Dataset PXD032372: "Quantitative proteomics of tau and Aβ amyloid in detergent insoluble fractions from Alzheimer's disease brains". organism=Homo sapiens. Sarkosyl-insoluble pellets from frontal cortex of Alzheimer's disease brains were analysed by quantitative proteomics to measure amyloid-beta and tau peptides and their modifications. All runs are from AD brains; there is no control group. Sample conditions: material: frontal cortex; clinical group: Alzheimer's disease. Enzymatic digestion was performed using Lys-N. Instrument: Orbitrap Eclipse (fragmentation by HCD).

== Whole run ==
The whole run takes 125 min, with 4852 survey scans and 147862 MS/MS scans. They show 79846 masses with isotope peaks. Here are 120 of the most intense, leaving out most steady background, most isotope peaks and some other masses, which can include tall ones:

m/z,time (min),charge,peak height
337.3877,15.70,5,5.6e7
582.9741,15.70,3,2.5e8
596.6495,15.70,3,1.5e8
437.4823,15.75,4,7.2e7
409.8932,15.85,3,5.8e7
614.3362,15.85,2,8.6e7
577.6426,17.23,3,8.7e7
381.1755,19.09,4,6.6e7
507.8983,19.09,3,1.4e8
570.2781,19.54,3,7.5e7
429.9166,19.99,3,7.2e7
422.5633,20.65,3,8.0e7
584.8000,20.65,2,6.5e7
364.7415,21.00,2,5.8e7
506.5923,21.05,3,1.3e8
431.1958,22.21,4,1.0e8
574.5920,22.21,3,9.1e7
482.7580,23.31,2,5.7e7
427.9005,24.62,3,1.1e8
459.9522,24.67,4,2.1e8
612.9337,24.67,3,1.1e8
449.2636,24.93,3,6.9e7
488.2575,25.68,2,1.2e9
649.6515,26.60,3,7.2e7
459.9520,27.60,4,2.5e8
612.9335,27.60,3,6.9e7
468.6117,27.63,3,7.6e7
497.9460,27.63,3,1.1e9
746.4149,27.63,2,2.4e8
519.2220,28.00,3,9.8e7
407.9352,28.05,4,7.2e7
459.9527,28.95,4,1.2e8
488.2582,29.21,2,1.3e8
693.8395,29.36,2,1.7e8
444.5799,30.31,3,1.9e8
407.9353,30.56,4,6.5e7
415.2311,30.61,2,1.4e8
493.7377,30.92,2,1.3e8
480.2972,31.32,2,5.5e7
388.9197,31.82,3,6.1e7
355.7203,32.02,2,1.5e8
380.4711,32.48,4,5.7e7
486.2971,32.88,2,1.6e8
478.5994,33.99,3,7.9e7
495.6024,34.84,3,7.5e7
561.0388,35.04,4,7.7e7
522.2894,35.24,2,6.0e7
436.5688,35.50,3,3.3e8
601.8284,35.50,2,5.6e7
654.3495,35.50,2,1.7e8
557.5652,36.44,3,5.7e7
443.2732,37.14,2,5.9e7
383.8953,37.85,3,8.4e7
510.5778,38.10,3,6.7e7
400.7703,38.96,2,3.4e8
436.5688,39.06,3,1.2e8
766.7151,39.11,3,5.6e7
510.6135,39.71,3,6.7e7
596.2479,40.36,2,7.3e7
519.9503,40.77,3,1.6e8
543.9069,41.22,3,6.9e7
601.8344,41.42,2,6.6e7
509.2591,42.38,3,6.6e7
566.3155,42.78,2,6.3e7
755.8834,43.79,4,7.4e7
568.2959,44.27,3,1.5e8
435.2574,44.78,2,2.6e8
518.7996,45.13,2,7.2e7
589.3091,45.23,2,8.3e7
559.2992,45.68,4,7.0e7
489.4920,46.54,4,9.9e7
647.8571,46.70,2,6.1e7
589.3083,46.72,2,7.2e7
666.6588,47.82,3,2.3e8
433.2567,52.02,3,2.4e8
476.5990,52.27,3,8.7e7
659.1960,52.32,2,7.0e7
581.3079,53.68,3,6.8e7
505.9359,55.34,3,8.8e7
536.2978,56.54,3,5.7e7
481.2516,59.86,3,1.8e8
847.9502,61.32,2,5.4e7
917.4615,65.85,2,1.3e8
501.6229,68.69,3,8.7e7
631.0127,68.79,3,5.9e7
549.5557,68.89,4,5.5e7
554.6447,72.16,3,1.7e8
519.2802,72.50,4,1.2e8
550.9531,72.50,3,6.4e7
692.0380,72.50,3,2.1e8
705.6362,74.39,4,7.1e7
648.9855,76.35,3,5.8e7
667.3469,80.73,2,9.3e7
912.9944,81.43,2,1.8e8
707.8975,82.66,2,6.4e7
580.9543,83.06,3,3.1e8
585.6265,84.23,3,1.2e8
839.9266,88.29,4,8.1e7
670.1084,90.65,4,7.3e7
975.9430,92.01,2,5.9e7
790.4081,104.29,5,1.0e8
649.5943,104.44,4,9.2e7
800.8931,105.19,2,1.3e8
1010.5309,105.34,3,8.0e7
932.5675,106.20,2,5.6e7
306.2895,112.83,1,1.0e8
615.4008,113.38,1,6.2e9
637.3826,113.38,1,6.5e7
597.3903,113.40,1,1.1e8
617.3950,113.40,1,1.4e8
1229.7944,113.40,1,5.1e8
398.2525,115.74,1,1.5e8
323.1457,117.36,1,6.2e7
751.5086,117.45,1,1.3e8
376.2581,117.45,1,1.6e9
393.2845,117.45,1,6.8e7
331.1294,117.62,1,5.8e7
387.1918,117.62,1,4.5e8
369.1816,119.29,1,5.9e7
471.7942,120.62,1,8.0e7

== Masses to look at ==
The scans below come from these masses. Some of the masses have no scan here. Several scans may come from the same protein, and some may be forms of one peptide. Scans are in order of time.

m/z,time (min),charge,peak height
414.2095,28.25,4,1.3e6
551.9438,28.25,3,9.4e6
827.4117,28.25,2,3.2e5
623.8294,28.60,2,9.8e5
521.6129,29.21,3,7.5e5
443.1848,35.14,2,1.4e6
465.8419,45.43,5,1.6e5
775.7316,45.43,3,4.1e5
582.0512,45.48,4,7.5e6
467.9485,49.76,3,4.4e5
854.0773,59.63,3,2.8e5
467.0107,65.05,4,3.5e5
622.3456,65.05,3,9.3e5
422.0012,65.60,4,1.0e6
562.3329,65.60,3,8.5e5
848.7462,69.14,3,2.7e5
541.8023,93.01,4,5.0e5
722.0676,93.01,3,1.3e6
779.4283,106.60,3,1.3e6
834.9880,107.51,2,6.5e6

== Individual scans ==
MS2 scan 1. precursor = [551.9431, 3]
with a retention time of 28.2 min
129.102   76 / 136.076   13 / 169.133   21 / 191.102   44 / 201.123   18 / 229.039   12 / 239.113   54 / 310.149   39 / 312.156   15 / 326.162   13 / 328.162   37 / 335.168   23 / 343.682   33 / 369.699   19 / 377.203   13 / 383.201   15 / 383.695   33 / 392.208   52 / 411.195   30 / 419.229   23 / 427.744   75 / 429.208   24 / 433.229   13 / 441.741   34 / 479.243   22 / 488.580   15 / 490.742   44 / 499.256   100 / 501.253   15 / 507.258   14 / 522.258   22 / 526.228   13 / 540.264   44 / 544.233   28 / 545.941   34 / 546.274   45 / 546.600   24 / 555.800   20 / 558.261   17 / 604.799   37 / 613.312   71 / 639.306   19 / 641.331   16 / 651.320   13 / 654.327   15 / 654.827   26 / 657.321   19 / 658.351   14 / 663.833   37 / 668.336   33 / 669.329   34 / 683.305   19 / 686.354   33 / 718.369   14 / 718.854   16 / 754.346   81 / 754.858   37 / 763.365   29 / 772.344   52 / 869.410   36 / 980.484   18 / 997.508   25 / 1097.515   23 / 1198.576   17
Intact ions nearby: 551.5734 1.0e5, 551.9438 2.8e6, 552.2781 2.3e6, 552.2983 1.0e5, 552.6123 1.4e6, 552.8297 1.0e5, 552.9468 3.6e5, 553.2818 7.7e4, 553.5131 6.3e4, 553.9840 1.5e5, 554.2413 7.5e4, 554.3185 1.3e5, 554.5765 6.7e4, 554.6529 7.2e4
ID: KGERQSPVDIDTHTA
Estimated probability: 0.99
Alternatives: none
Protein: Carbonic anhydrase 2 (CA2, P00918)
Fragment ions:
b9^2	499.256
y7-H2O	754.346
b11^2	613.312
internal-TH	239.113
b7^2	392.208
y7	772.344
parent-NH3^3	546.274
y2	191.102
internal-PVDID	540.264
b9-NH3^2	490.742
y3-H2O	310.149
y3	328.162
b11-NH3^2	604.799
y14-NH3^2	754.858
b12^2	663.833
b6-NH3	669.329
parent-H2O^3	545.941
b8^2	441.741
b7-NH3^2	383.695
b6-H2O	668.336
b6	686.354
b6^2	343.682
y4-H2O	411.195
y14^2	763.365
y5	544.233
b12-H2O^2	654.827
b9	997.508
y4	429.208
b6-NH3^2	335.168
b10^2	555.800
y6-H2O	639.306
y6	657.321
b9-NH3	980.484
internal-PVD	312.156
b7-H2O^2	383.201
y5-H2O	526.228
b8-NH3^2	433.229

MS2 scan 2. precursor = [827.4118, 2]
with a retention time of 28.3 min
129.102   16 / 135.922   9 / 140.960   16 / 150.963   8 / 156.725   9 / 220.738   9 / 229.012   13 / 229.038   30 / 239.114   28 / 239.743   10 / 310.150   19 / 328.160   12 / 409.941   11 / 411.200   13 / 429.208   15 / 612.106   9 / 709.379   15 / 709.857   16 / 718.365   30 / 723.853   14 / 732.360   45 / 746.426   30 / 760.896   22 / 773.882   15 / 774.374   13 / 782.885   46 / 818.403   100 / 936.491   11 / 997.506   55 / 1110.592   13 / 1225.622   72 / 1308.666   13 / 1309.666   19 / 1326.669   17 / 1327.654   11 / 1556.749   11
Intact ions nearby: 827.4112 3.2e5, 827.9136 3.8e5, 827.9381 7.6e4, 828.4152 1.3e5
Same neutral mass as scan 1, at another charge and at about the same time. Shared peaks include scan 1's b9, y3 and y4.
ID: KGERQSPVDIDTHTA
Estimated probability: 0.90
Alternatives: none
Protein: Carbonic anhydrase 2 (CA2, P00918)
Fragment ions:
parent-H2O^2	818.403
b11	1225.622
b9	997.506
b14^2	782.885
b13^2	732.360
internal-TH	239.114
y3-H2O	310.150
b12-H2O 13C	1309.666
b12	1326.669
y4	429.208
b14-H2O^2	773.882
b13-NH3^2	723.853
b10	1110.592
b12-H2O	1308.666
b14-NH3^2	774.374
y4-H2O	411.200
y3	328.160

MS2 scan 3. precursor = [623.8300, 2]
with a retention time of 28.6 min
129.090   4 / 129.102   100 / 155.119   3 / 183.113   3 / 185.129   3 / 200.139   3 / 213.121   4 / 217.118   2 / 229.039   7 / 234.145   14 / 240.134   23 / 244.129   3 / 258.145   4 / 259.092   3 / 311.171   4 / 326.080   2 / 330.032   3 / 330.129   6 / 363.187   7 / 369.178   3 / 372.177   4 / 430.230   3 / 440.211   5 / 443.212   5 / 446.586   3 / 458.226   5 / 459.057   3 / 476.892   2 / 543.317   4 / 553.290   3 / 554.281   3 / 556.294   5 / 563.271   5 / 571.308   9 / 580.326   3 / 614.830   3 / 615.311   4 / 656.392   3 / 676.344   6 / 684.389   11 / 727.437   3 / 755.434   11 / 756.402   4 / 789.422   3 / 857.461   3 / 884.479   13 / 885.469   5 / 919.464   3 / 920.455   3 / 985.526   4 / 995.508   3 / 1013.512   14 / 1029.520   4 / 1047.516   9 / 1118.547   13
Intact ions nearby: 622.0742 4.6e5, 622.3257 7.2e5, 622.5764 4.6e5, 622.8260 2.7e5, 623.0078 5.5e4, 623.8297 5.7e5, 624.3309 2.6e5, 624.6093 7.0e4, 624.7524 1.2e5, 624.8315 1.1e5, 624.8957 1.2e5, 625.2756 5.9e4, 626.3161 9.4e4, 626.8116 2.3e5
ID: KAEELLAEEKS
Estimated probability: 0.99
Alternatives: none
Protein: Dynamin-1-like protein (DNM1L, O00429)
Fragment ions:
internal-EK-H2O	240.134
b9	1013.512
y2	234.145
b8	884.479
y10	1118.547
b6	684.389
b7	755.434
y9	1047.516
b5	571.308
y3	363.187
y6	676.344
internal-AEE	330.129
internal-AEEL	443.212
b4	458.226
b4-H2O	440.211
y5	563.271
internal-EK	258.145
b3-H2O	311.171
a5	543.317
parent-NH3^2	615.311
y9-H2O	1029.520
internal-EEL	372.177
y7	789.422
parent-H2O^2	614.830
a7	727.437
b2	200.139
b5-NH3	554.281
internal-EE	259.092
b5-H2O	553.290
a6	656.392
b9-H2O	995.508
internal-LA	185.129
a4	430.230
b2-NH3	183.113
y2-NH3	217.118

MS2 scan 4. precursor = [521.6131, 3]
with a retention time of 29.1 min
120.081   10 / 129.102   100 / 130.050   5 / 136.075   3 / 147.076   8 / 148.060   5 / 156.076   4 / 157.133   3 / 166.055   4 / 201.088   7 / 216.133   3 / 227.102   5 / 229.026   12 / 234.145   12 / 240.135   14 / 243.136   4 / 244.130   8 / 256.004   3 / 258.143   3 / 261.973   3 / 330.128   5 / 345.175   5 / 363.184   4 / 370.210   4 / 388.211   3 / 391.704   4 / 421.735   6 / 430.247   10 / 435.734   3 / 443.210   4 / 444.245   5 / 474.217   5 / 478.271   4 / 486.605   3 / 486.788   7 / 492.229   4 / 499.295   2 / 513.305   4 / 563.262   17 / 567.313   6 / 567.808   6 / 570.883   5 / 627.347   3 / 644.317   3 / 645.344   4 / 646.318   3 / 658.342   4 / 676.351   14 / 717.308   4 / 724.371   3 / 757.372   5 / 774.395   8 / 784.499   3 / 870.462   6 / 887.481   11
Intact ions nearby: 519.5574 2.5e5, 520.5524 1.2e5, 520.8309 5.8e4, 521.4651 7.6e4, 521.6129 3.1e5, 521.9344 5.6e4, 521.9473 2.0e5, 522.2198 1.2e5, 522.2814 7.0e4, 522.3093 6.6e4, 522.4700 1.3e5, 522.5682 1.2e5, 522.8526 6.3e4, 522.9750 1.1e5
Relative to scan 3, this peptide measures about 316.17 Da heavier. The peaks in common include scan 3's y2, y3, y5 and y6. Shifted by that mass: that scan's b4 to 774.395 (b7 here), b5 to 887.481 (b8 here).
ID: KTSKAEELLAEEKS
Estimated probability: 0.99
Alternatives: none
Protein: Dynamin-1-like protein (DNM1L, O00429)
Fragment ions:
y5	563.262
y6	676.351
y2	234.145
b8	887.481
b7	774.395
b8-NH3	870.462
b8^2	444.245
b7-NH3	757.372
y3-H2O	345.175
y4-H2O	474.217
internal-AEE	330.128
y4	492.229
internal-AEEL	443.210
y6-H2O	658.342
b6	645.344
y3	363.184
b6-H2O	627.347
b8-NH3^2	435.734
y2-H2O	216.133
b5-NH3	499.295

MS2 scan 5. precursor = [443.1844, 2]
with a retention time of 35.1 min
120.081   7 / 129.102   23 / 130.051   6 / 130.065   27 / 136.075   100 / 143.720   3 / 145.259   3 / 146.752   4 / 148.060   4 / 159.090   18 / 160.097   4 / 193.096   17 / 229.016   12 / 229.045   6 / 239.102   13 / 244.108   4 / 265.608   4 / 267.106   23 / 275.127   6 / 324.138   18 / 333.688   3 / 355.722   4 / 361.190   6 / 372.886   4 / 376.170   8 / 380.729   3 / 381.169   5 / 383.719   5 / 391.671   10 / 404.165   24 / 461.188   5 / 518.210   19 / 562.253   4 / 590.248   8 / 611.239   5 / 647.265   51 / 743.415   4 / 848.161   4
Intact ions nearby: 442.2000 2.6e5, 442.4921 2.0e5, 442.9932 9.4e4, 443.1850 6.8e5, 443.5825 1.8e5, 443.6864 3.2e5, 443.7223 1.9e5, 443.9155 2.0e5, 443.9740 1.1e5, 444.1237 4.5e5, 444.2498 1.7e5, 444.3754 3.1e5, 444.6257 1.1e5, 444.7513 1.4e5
ID: (ac)-SHHWGYG
Estimated probability: 0.98
Alternatives: none
Protein: Carbonic anhydrase 2 (CA2, P00918)
Fragment ions:
imm Y	136.075
b5	647.265
b3	404.165
b2	267.106
imm W	159.090
b5^2	324.138
y2	239.102
a3	376.170
b4	590.248
b1	130.051
internal-HH	275.127
internal-HWG	381.169
a4	562.253
internal-WG	244.108

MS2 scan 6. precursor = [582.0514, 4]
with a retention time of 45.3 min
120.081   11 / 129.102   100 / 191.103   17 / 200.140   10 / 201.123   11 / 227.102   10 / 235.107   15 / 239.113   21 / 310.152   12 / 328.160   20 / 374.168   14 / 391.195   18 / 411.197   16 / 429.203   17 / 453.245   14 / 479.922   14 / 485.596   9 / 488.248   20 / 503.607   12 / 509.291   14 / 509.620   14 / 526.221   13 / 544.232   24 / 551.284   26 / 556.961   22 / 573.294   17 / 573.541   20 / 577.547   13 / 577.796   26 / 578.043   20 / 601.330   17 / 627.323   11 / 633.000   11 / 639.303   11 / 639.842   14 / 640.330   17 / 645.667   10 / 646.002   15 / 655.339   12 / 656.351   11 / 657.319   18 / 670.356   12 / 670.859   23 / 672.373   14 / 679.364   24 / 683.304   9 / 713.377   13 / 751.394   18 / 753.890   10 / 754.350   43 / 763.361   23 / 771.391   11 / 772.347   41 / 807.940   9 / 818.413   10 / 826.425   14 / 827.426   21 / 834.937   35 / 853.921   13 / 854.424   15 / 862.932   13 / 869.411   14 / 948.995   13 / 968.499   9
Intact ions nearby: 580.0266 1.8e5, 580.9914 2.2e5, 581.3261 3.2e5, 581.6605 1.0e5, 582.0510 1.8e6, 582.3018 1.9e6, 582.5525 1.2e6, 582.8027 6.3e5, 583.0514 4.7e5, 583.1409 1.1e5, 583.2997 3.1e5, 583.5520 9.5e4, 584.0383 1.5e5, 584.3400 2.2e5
Relative to scan 1, the neutral mass is about 671.37 Da heavier. Recurring here: that scan's y2, y3, y4, y5, y6, y7 and y14^2. Shifted by that mass, divided by the ion's charge: scan 1's b6^2 to 679.364 (b12^2 here), b9^2 to 834.937 (b15^2 here), b11^2 to 948.995 (b17^2 here).
ID: KDFPIAKGERQSPVDIDTHTA
Estimated probability: 0.99
Alternatives: none
Protein: Carbonic anhydrase 2 (CA2, P00918)
Fragment ions:
y7	772.347
b15^2	834.937
parent-NH3^4	577.796
y5	544.232
b12^2	679.364
y14^2	763.361
b12-NH3^2	670.859
b15^3	556.961
internal-TH	239.113
b4	488.248
y3	328.160
parent-NH3^4 13C	578.043
y6	657.319
b3	391.195
y2	191.103
b5	601.330
y4	429.203
y4-H2O	411.197
y16-NH3^2	854.424
y18^3 13C	646.002
b15-NH3^2	826.425
b3-NH3	374.168
b6	672.373
b12^3	453.245
y16^2	862.932
parent-H2O^4	577.547
b17^2	948.995
y16-H2O^2	853.921
y5-H2O	526.221
b12-H2O^2	670.356
y3-H2O	310.152
b6-NH3	655.339
b17^3	633.000
y6-H2O	639.303
imm F	120.081
y15-H2O^2	818.413
b2-NH3	227.102
internal-AK	200.140
y18^3	645.667
b13^3	485.596

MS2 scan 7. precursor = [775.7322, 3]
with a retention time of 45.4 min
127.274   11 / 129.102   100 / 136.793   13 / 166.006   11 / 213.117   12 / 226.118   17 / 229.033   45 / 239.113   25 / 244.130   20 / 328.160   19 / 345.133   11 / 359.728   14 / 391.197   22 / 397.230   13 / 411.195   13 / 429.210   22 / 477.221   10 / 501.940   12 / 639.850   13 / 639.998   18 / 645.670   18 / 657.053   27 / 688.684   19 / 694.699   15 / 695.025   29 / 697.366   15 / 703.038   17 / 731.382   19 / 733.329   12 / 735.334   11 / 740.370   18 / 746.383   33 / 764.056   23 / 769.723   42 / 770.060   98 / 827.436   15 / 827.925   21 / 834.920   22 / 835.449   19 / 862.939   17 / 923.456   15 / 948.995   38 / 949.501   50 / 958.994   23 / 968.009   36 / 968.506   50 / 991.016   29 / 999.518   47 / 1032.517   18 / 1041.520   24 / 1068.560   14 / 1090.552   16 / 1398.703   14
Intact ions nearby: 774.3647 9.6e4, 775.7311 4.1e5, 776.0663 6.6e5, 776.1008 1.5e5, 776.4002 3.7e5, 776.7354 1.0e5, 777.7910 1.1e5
Same neutral mass as scan 6, at another charge and at about the same time. The peaks in common include scan 6's b3, b17^2, y3, y4, y16^2 and y18^3.
ID: KDFPIAKGERQSPVDIDTHTA
Estimated probability: 0.90
Alternatives: none
Protein: Carbonic anhydrase 2 (CA2, P00918)
Fragment ions:
parent-NH3^3	770.060
b9-H2O	968.506
b17^2 13C	949.501
b18^2	999.518
parent-H2O^3	769.723
b17^2	948.995
y18^2	968.009
b18-NH3^2	991.016
internal-TH	239.113
y19^2	1041.520
y18-H2O^2	958.994
b3	391.197
y4	429.210
b2	244.130
y3	328.160
y18^3	645.670
y19-H2O^2	1032.517
b2-H2O	226.118
y16^2	862.939
y20-NH3^2	1090.552
y4-H2O	411.195

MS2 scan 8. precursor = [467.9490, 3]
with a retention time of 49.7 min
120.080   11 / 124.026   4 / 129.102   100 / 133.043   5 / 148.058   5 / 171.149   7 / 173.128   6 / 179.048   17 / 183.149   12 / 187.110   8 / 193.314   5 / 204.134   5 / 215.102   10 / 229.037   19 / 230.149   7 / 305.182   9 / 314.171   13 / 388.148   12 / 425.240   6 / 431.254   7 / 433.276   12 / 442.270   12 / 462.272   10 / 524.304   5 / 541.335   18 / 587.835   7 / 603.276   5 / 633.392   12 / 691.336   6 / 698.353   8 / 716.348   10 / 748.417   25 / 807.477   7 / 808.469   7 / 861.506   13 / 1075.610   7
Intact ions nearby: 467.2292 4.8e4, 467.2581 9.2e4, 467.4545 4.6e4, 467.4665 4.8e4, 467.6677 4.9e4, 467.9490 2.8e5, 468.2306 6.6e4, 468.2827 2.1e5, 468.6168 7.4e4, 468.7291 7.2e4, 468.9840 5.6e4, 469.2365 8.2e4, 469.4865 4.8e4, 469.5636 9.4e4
ID: KVVDVLDSIKTKG
Estimated probability: 0.99
Alternatives: none
Protein: Carbonic anhydrase 2 (CA2, P00918)
Fragment ions:
y7	748.417
b5	541.335
internal-VVD	314.171
y8	861.506
b4	442.270
y6	633.392
y4	433.276
parent-NH3^3	462.272
y3	305.182
y2-NH3	187.110
y10	1075.610
y11^2	587.835
y8^2	431.254
b4-NH3	425.240
y2	204.134
b5-NH3	524.304

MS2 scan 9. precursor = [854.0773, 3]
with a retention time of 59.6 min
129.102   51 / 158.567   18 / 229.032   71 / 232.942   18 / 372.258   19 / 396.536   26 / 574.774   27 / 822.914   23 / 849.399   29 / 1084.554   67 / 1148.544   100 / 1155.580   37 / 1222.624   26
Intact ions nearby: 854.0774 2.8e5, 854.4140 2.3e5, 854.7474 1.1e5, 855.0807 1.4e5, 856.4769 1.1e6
ID: KNVASGGGGVGDGVQEPTTGNWRGM(ox)L
Estimated probability: 0.60
Alternatives: none
Protein: Dynamin-1-like protein (DNM1L, O00429), if the peptide is right
Fragment ions:
y10	1148.544
y10-CH4SO	1084.554
b14	1155.580
y7	849.399
y10^2	574.774

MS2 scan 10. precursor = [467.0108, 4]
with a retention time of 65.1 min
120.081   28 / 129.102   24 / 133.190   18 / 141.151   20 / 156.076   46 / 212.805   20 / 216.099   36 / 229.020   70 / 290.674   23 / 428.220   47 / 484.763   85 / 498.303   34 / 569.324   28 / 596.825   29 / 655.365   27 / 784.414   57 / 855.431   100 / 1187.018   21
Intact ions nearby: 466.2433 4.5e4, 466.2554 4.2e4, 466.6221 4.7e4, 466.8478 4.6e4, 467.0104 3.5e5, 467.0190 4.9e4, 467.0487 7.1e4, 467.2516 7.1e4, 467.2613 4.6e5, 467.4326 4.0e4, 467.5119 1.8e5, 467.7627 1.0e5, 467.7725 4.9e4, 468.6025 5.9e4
ID: KALQGASQIIAEIRETH
Estimated probability: 0.90
Alternatives: none
Protein: Dynamin-1-like protein (DNM1L, O00429)
Fragment ions:
y7	855.431
y8^2	484.763
y7^2	428.220
y1	156.076
internal-SQ	216.099
b5	498.303
y10-NH3^2	596.825

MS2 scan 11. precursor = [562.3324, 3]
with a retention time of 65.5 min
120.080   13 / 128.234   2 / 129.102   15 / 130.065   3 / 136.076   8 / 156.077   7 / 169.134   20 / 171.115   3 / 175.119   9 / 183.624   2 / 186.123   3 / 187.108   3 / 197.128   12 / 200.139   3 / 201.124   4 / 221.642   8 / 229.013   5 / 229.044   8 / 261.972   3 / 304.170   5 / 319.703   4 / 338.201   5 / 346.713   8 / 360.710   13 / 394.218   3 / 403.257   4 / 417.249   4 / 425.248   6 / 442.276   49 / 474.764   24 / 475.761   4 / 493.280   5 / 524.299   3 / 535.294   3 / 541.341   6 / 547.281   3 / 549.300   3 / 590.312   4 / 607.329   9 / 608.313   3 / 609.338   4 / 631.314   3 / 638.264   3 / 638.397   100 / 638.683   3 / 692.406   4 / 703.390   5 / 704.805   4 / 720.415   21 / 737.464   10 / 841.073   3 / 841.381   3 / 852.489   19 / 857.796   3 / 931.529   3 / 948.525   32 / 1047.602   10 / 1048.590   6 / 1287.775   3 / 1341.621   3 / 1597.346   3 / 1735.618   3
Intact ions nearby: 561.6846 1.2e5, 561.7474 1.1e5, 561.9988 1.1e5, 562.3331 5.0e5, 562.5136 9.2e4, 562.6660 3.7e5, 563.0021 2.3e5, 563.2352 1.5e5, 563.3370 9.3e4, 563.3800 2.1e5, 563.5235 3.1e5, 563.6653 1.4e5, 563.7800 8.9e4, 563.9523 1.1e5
ID: KGHAVNLLDVPVPVAR
Estimated probability: 0.99
Alternatives: none
Protein: Dynamin-1-like protein (DNM1L, O00429)
Fragment ions:
y6	638.397
y4	442.276
b9	948.525
b9^2	474.764
b7	720.415
internal-VP-CO	169.134
y8	852.489
b7^2	360.710
internal-VP	197.128
b10	1047.602
y7	737.464
b6	607.329
y1	175.119
y4^2	221.642
y4-NH3	425.248
y5	541.341
b6^2	304.170
b5	493.280
b7-NH3	703.390
y6^2	319.703
b8^2	417.249
b6-NH3	590.312
b4	394.218
b10^2	524.299
b2	186.123

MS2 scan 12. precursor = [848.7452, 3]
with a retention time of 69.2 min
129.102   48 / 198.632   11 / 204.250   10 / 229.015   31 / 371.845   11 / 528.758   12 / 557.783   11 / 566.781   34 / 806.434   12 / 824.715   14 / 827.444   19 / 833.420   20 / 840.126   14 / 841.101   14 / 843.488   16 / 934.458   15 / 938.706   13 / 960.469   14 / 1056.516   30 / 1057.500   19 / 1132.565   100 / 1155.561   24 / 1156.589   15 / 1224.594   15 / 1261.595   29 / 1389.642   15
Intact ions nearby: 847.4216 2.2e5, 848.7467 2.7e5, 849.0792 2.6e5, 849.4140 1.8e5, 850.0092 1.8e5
ID: KNVASGGGGVGDGVQEPTTGNWRGML
Estimated probability: 0.90
Alternatives: none
Protein: Dynamin-1-like protein (DNM1L, O00429)
Fragment ions:
y10	1132.565
y10^2	566.781
b13	1056.516
y11	1261.595
b14	1155.561
y7	833.420
y22-H2O^2	1057.500
b10	827.444
y12	1389.642
y8	934.458
b13^2	528.758
y10-H2O^2	557.783

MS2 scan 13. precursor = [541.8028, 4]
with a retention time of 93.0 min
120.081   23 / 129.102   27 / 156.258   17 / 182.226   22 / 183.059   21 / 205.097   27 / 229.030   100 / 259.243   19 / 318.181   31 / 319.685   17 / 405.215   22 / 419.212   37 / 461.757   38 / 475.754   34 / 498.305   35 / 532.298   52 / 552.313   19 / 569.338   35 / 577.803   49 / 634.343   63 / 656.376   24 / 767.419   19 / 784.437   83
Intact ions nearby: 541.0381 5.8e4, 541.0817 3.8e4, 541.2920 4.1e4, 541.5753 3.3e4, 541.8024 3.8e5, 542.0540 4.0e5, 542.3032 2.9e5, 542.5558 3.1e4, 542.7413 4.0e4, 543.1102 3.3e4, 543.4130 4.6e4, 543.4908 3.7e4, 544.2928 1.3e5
Against scan 10, this peptide measures about 299.17 Da heavier. Recurring here: scan 10's b5. Shifted by that mass, divided by the ion's charge: scan 10's y7^2 to 577.803 (y9^2 here), y8^2 to 634.343 (y10^2 here).
ID: KALQGASQIIAEIRETHLW
Estimated probability: 0.90
Alternatives: none
Protein: Dynamin-1-like protein (DNM1L, O00429)
Fragment ions:
b8	784.437
y10^2	634.343
y9^2	577.803
b5	498.305
b6	569.338
y2	318.181
y1	205.097
b7	656.376
b6-NH3	552.313
b7-H2O^2	319.685

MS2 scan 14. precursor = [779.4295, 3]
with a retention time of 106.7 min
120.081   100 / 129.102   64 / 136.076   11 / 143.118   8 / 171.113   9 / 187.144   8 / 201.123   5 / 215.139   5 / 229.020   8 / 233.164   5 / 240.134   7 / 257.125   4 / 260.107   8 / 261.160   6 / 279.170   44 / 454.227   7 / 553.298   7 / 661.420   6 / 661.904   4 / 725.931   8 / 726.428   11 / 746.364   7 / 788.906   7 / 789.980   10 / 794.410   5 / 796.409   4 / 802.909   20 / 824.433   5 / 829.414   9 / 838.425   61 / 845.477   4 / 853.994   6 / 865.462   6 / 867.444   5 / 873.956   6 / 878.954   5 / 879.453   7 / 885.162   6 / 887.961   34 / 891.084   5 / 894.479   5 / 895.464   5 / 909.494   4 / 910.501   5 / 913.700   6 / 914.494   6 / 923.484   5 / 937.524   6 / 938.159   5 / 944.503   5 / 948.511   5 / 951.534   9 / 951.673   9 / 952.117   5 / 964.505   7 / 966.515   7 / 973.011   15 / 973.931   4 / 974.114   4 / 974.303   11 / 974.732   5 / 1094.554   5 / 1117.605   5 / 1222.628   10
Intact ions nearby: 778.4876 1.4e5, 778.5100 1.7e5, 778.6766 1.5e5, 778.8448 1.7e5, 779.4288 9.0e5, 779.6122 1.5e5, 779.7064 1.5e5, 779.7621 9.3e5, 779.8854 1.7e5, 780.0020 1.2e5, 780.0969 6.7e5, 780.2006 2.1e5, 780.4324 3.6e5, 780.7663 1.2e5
ID: KYGDFGKAVQQPDGLAVLGIFL
Estimated probability: 0.99
Alternatives: none
Protein: Carbonic anhydrase 2 (CA2, P00918)
Fragment ions:
imm F	120.081
b16^2	838.425
y2	279.170
b17^2	887.961
b15^2	802.909
b19^2	973.011
imm Y	136.076
b11	1222.628
b16-H2O^2	829.414
internal-AV	171.113
internal-AV-CO	143.118
b14^2	746.364
internal-PDGLAV	553.298
b19-NH3^2	964.505
b17-NH3^2	879.453
internal-PDGLA	454.227
b9	966.515
y2-H2O	261.160
y6	661.420
b10	1094.554
b9-H2O	948.511
b18^2	944.503
b17-H2O^2	878.954
b8	867.444
internal-QQ	257.125
b7	796.409

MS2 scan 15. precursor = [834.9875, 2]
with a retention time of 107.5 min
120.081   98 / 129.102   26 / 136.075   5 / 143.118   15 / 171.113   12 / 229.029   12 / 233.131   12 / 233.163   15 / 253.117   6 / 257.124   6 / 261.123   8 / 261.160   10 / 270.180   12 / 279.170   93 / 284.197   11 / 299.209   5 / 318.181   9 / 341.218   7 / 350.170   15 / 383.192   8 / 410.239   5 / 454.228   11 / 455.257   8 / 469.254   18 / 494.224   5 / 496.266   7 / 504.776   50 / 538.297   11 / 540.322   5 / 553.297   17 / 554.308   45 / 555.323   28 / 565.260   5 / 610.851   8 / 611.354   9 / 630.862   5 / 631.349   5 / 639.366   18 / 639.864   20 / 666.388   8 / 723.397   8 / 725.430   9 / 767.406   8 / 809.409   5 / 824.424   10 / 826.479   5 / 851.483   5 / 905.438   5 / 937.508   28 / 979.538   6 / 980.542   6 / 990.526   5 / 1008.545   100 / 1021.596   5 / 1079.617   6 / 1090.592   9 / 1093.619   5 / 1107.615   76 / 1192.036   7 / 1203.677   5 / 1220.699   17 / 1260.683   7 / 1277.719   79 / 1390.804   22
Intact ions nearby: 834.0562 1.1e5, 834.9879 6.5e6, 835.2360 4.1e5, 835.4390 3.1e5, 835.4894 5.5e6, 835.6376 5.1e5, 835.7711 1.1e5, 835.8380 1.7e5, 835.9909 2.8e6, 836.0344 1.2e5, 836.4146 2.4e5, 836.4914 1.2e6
Against scan 14, this peptide measures about 667.31 Da lighter. The peaks in common include scan 14's y2. Shifted by that mass, divided by the ion's charge: scan 14's b9 to 299.209 (b3 here), b11 to 555.323 (b5 here), b15^2 to 469.254 (b9^2 here), b16^2 to 504.776 (b10^2 here), b17^2 to 554.308 (b11^2 here).
ID: KAVQQPDGLAVLGIFL
Estimated probability: 0.99
Alternatives: none
Protein: Carbonic anhydrase 2 (CA2, P00918)
Fragment ions:
b10	1008.545
imm F	120.081
y2	279.170
b13	1277.719
b11	1107.615
b10^2	504.776
b11^2	554.308
b9	937.508
b5	555.323
b14	1390.804
b13^2 13C	639.864
b9^2	469.254
b13^2	639.366
internal-PDGLAV	553.297
b12	1220.699
internal-AV-CO	143.118
internal-VLG	270.180
internal-AV	171.113
internal-PDGLA	454.228
b5-NH3	538.297
internal-LAV	284.197
y2-H2O	261.160
b8	824.424
b12^2 13C	611.354
b11-NH3	1090.592
internal-GIF	318.181
b12^2	610.851
b7	767.406
internal-PDGL	383.192
b13-NH3	1260.683
internal-GLAV	341.218
b10-NH3^2	496.266
internal-QQ	257.124
a11	1079.617
b3	299.209
b10-H2O	990.526
parent-NH3^2	826.479
b12-NH3	1203.677
b4-NH3	410.239

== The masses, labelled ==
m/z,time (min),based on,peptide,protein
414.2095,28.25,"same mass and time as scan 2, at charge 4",KGERQSPVDIDTHTA,CA2
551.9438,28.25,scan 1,KGERQSPVDIDTHTA,CA2
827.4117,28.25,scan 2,KGERQSPVDIDTHTA,CA2
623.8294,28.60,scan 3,KAEELLAEEKS,DNM1L
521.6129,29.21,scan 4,KTSKAEELLAEEKS,DNM1L
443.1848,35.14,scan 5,(ac)-SHHWGYG,CA2
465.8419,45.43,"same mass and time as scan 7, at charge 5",KDFPIAKGERQSPVDIDTHTA,CA2
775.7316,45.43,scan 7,KDFPIAKGERQSPVDIDTHTA,CA2
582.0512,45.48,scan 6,KDFPIAKGERQSPVDIDTHTA,CA2
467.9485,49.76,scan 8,KVVDVLDSIKTKG,CA2
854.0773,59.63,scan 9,KNVASGGGGVGDGVQEPTTGNWRGM(ox)L (uncertain),"DNM1L, if the peptide is right"
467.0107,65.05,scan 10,KALQGASQIIAEIRETH,DNM1L
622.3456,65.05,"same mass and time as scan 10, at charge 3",KALQGASQIIAEIRETH,DNM1L
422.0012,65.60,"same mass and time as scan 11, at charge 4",KGHAVNLLDVPVPVAR,DNM1L
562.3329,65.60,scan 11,KGHAVNLLDVPVPVAR,DNM1L
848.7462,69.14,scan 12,KNVASGGGGVGDGVQEPTTGNWRGML,DNM1L
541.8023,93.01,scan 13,KALQGASQIIAEIRETHLW,DNM1L
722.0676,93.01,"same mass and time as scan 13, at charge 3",KALQGASQIIAEIRETHLW,DNM1L
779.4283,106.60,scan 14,KYGDFGKAVQQPDGLAVLGIFL,CA2
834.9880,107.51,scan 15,KAVQQPDGLAVLGIFL,CA2

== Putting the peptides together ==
- Scans 1, 2, 5, 6, 7, 8, 14 and 15: 6 peptides of Carbonic anhydrase 2 (CA2, P00918). These scans cover residues 2-8, 18-38, 126-147 and 158-170 of its 260 residues.
- Scans 3, 4, 10, 11, 12 and 13: 6 peptides of Dynamin-1-like protein (DNM1L, O00429). These scans cover residues 568-607, 619-634 and 718-736 of its 736 residues. Scan 9 may belong here too.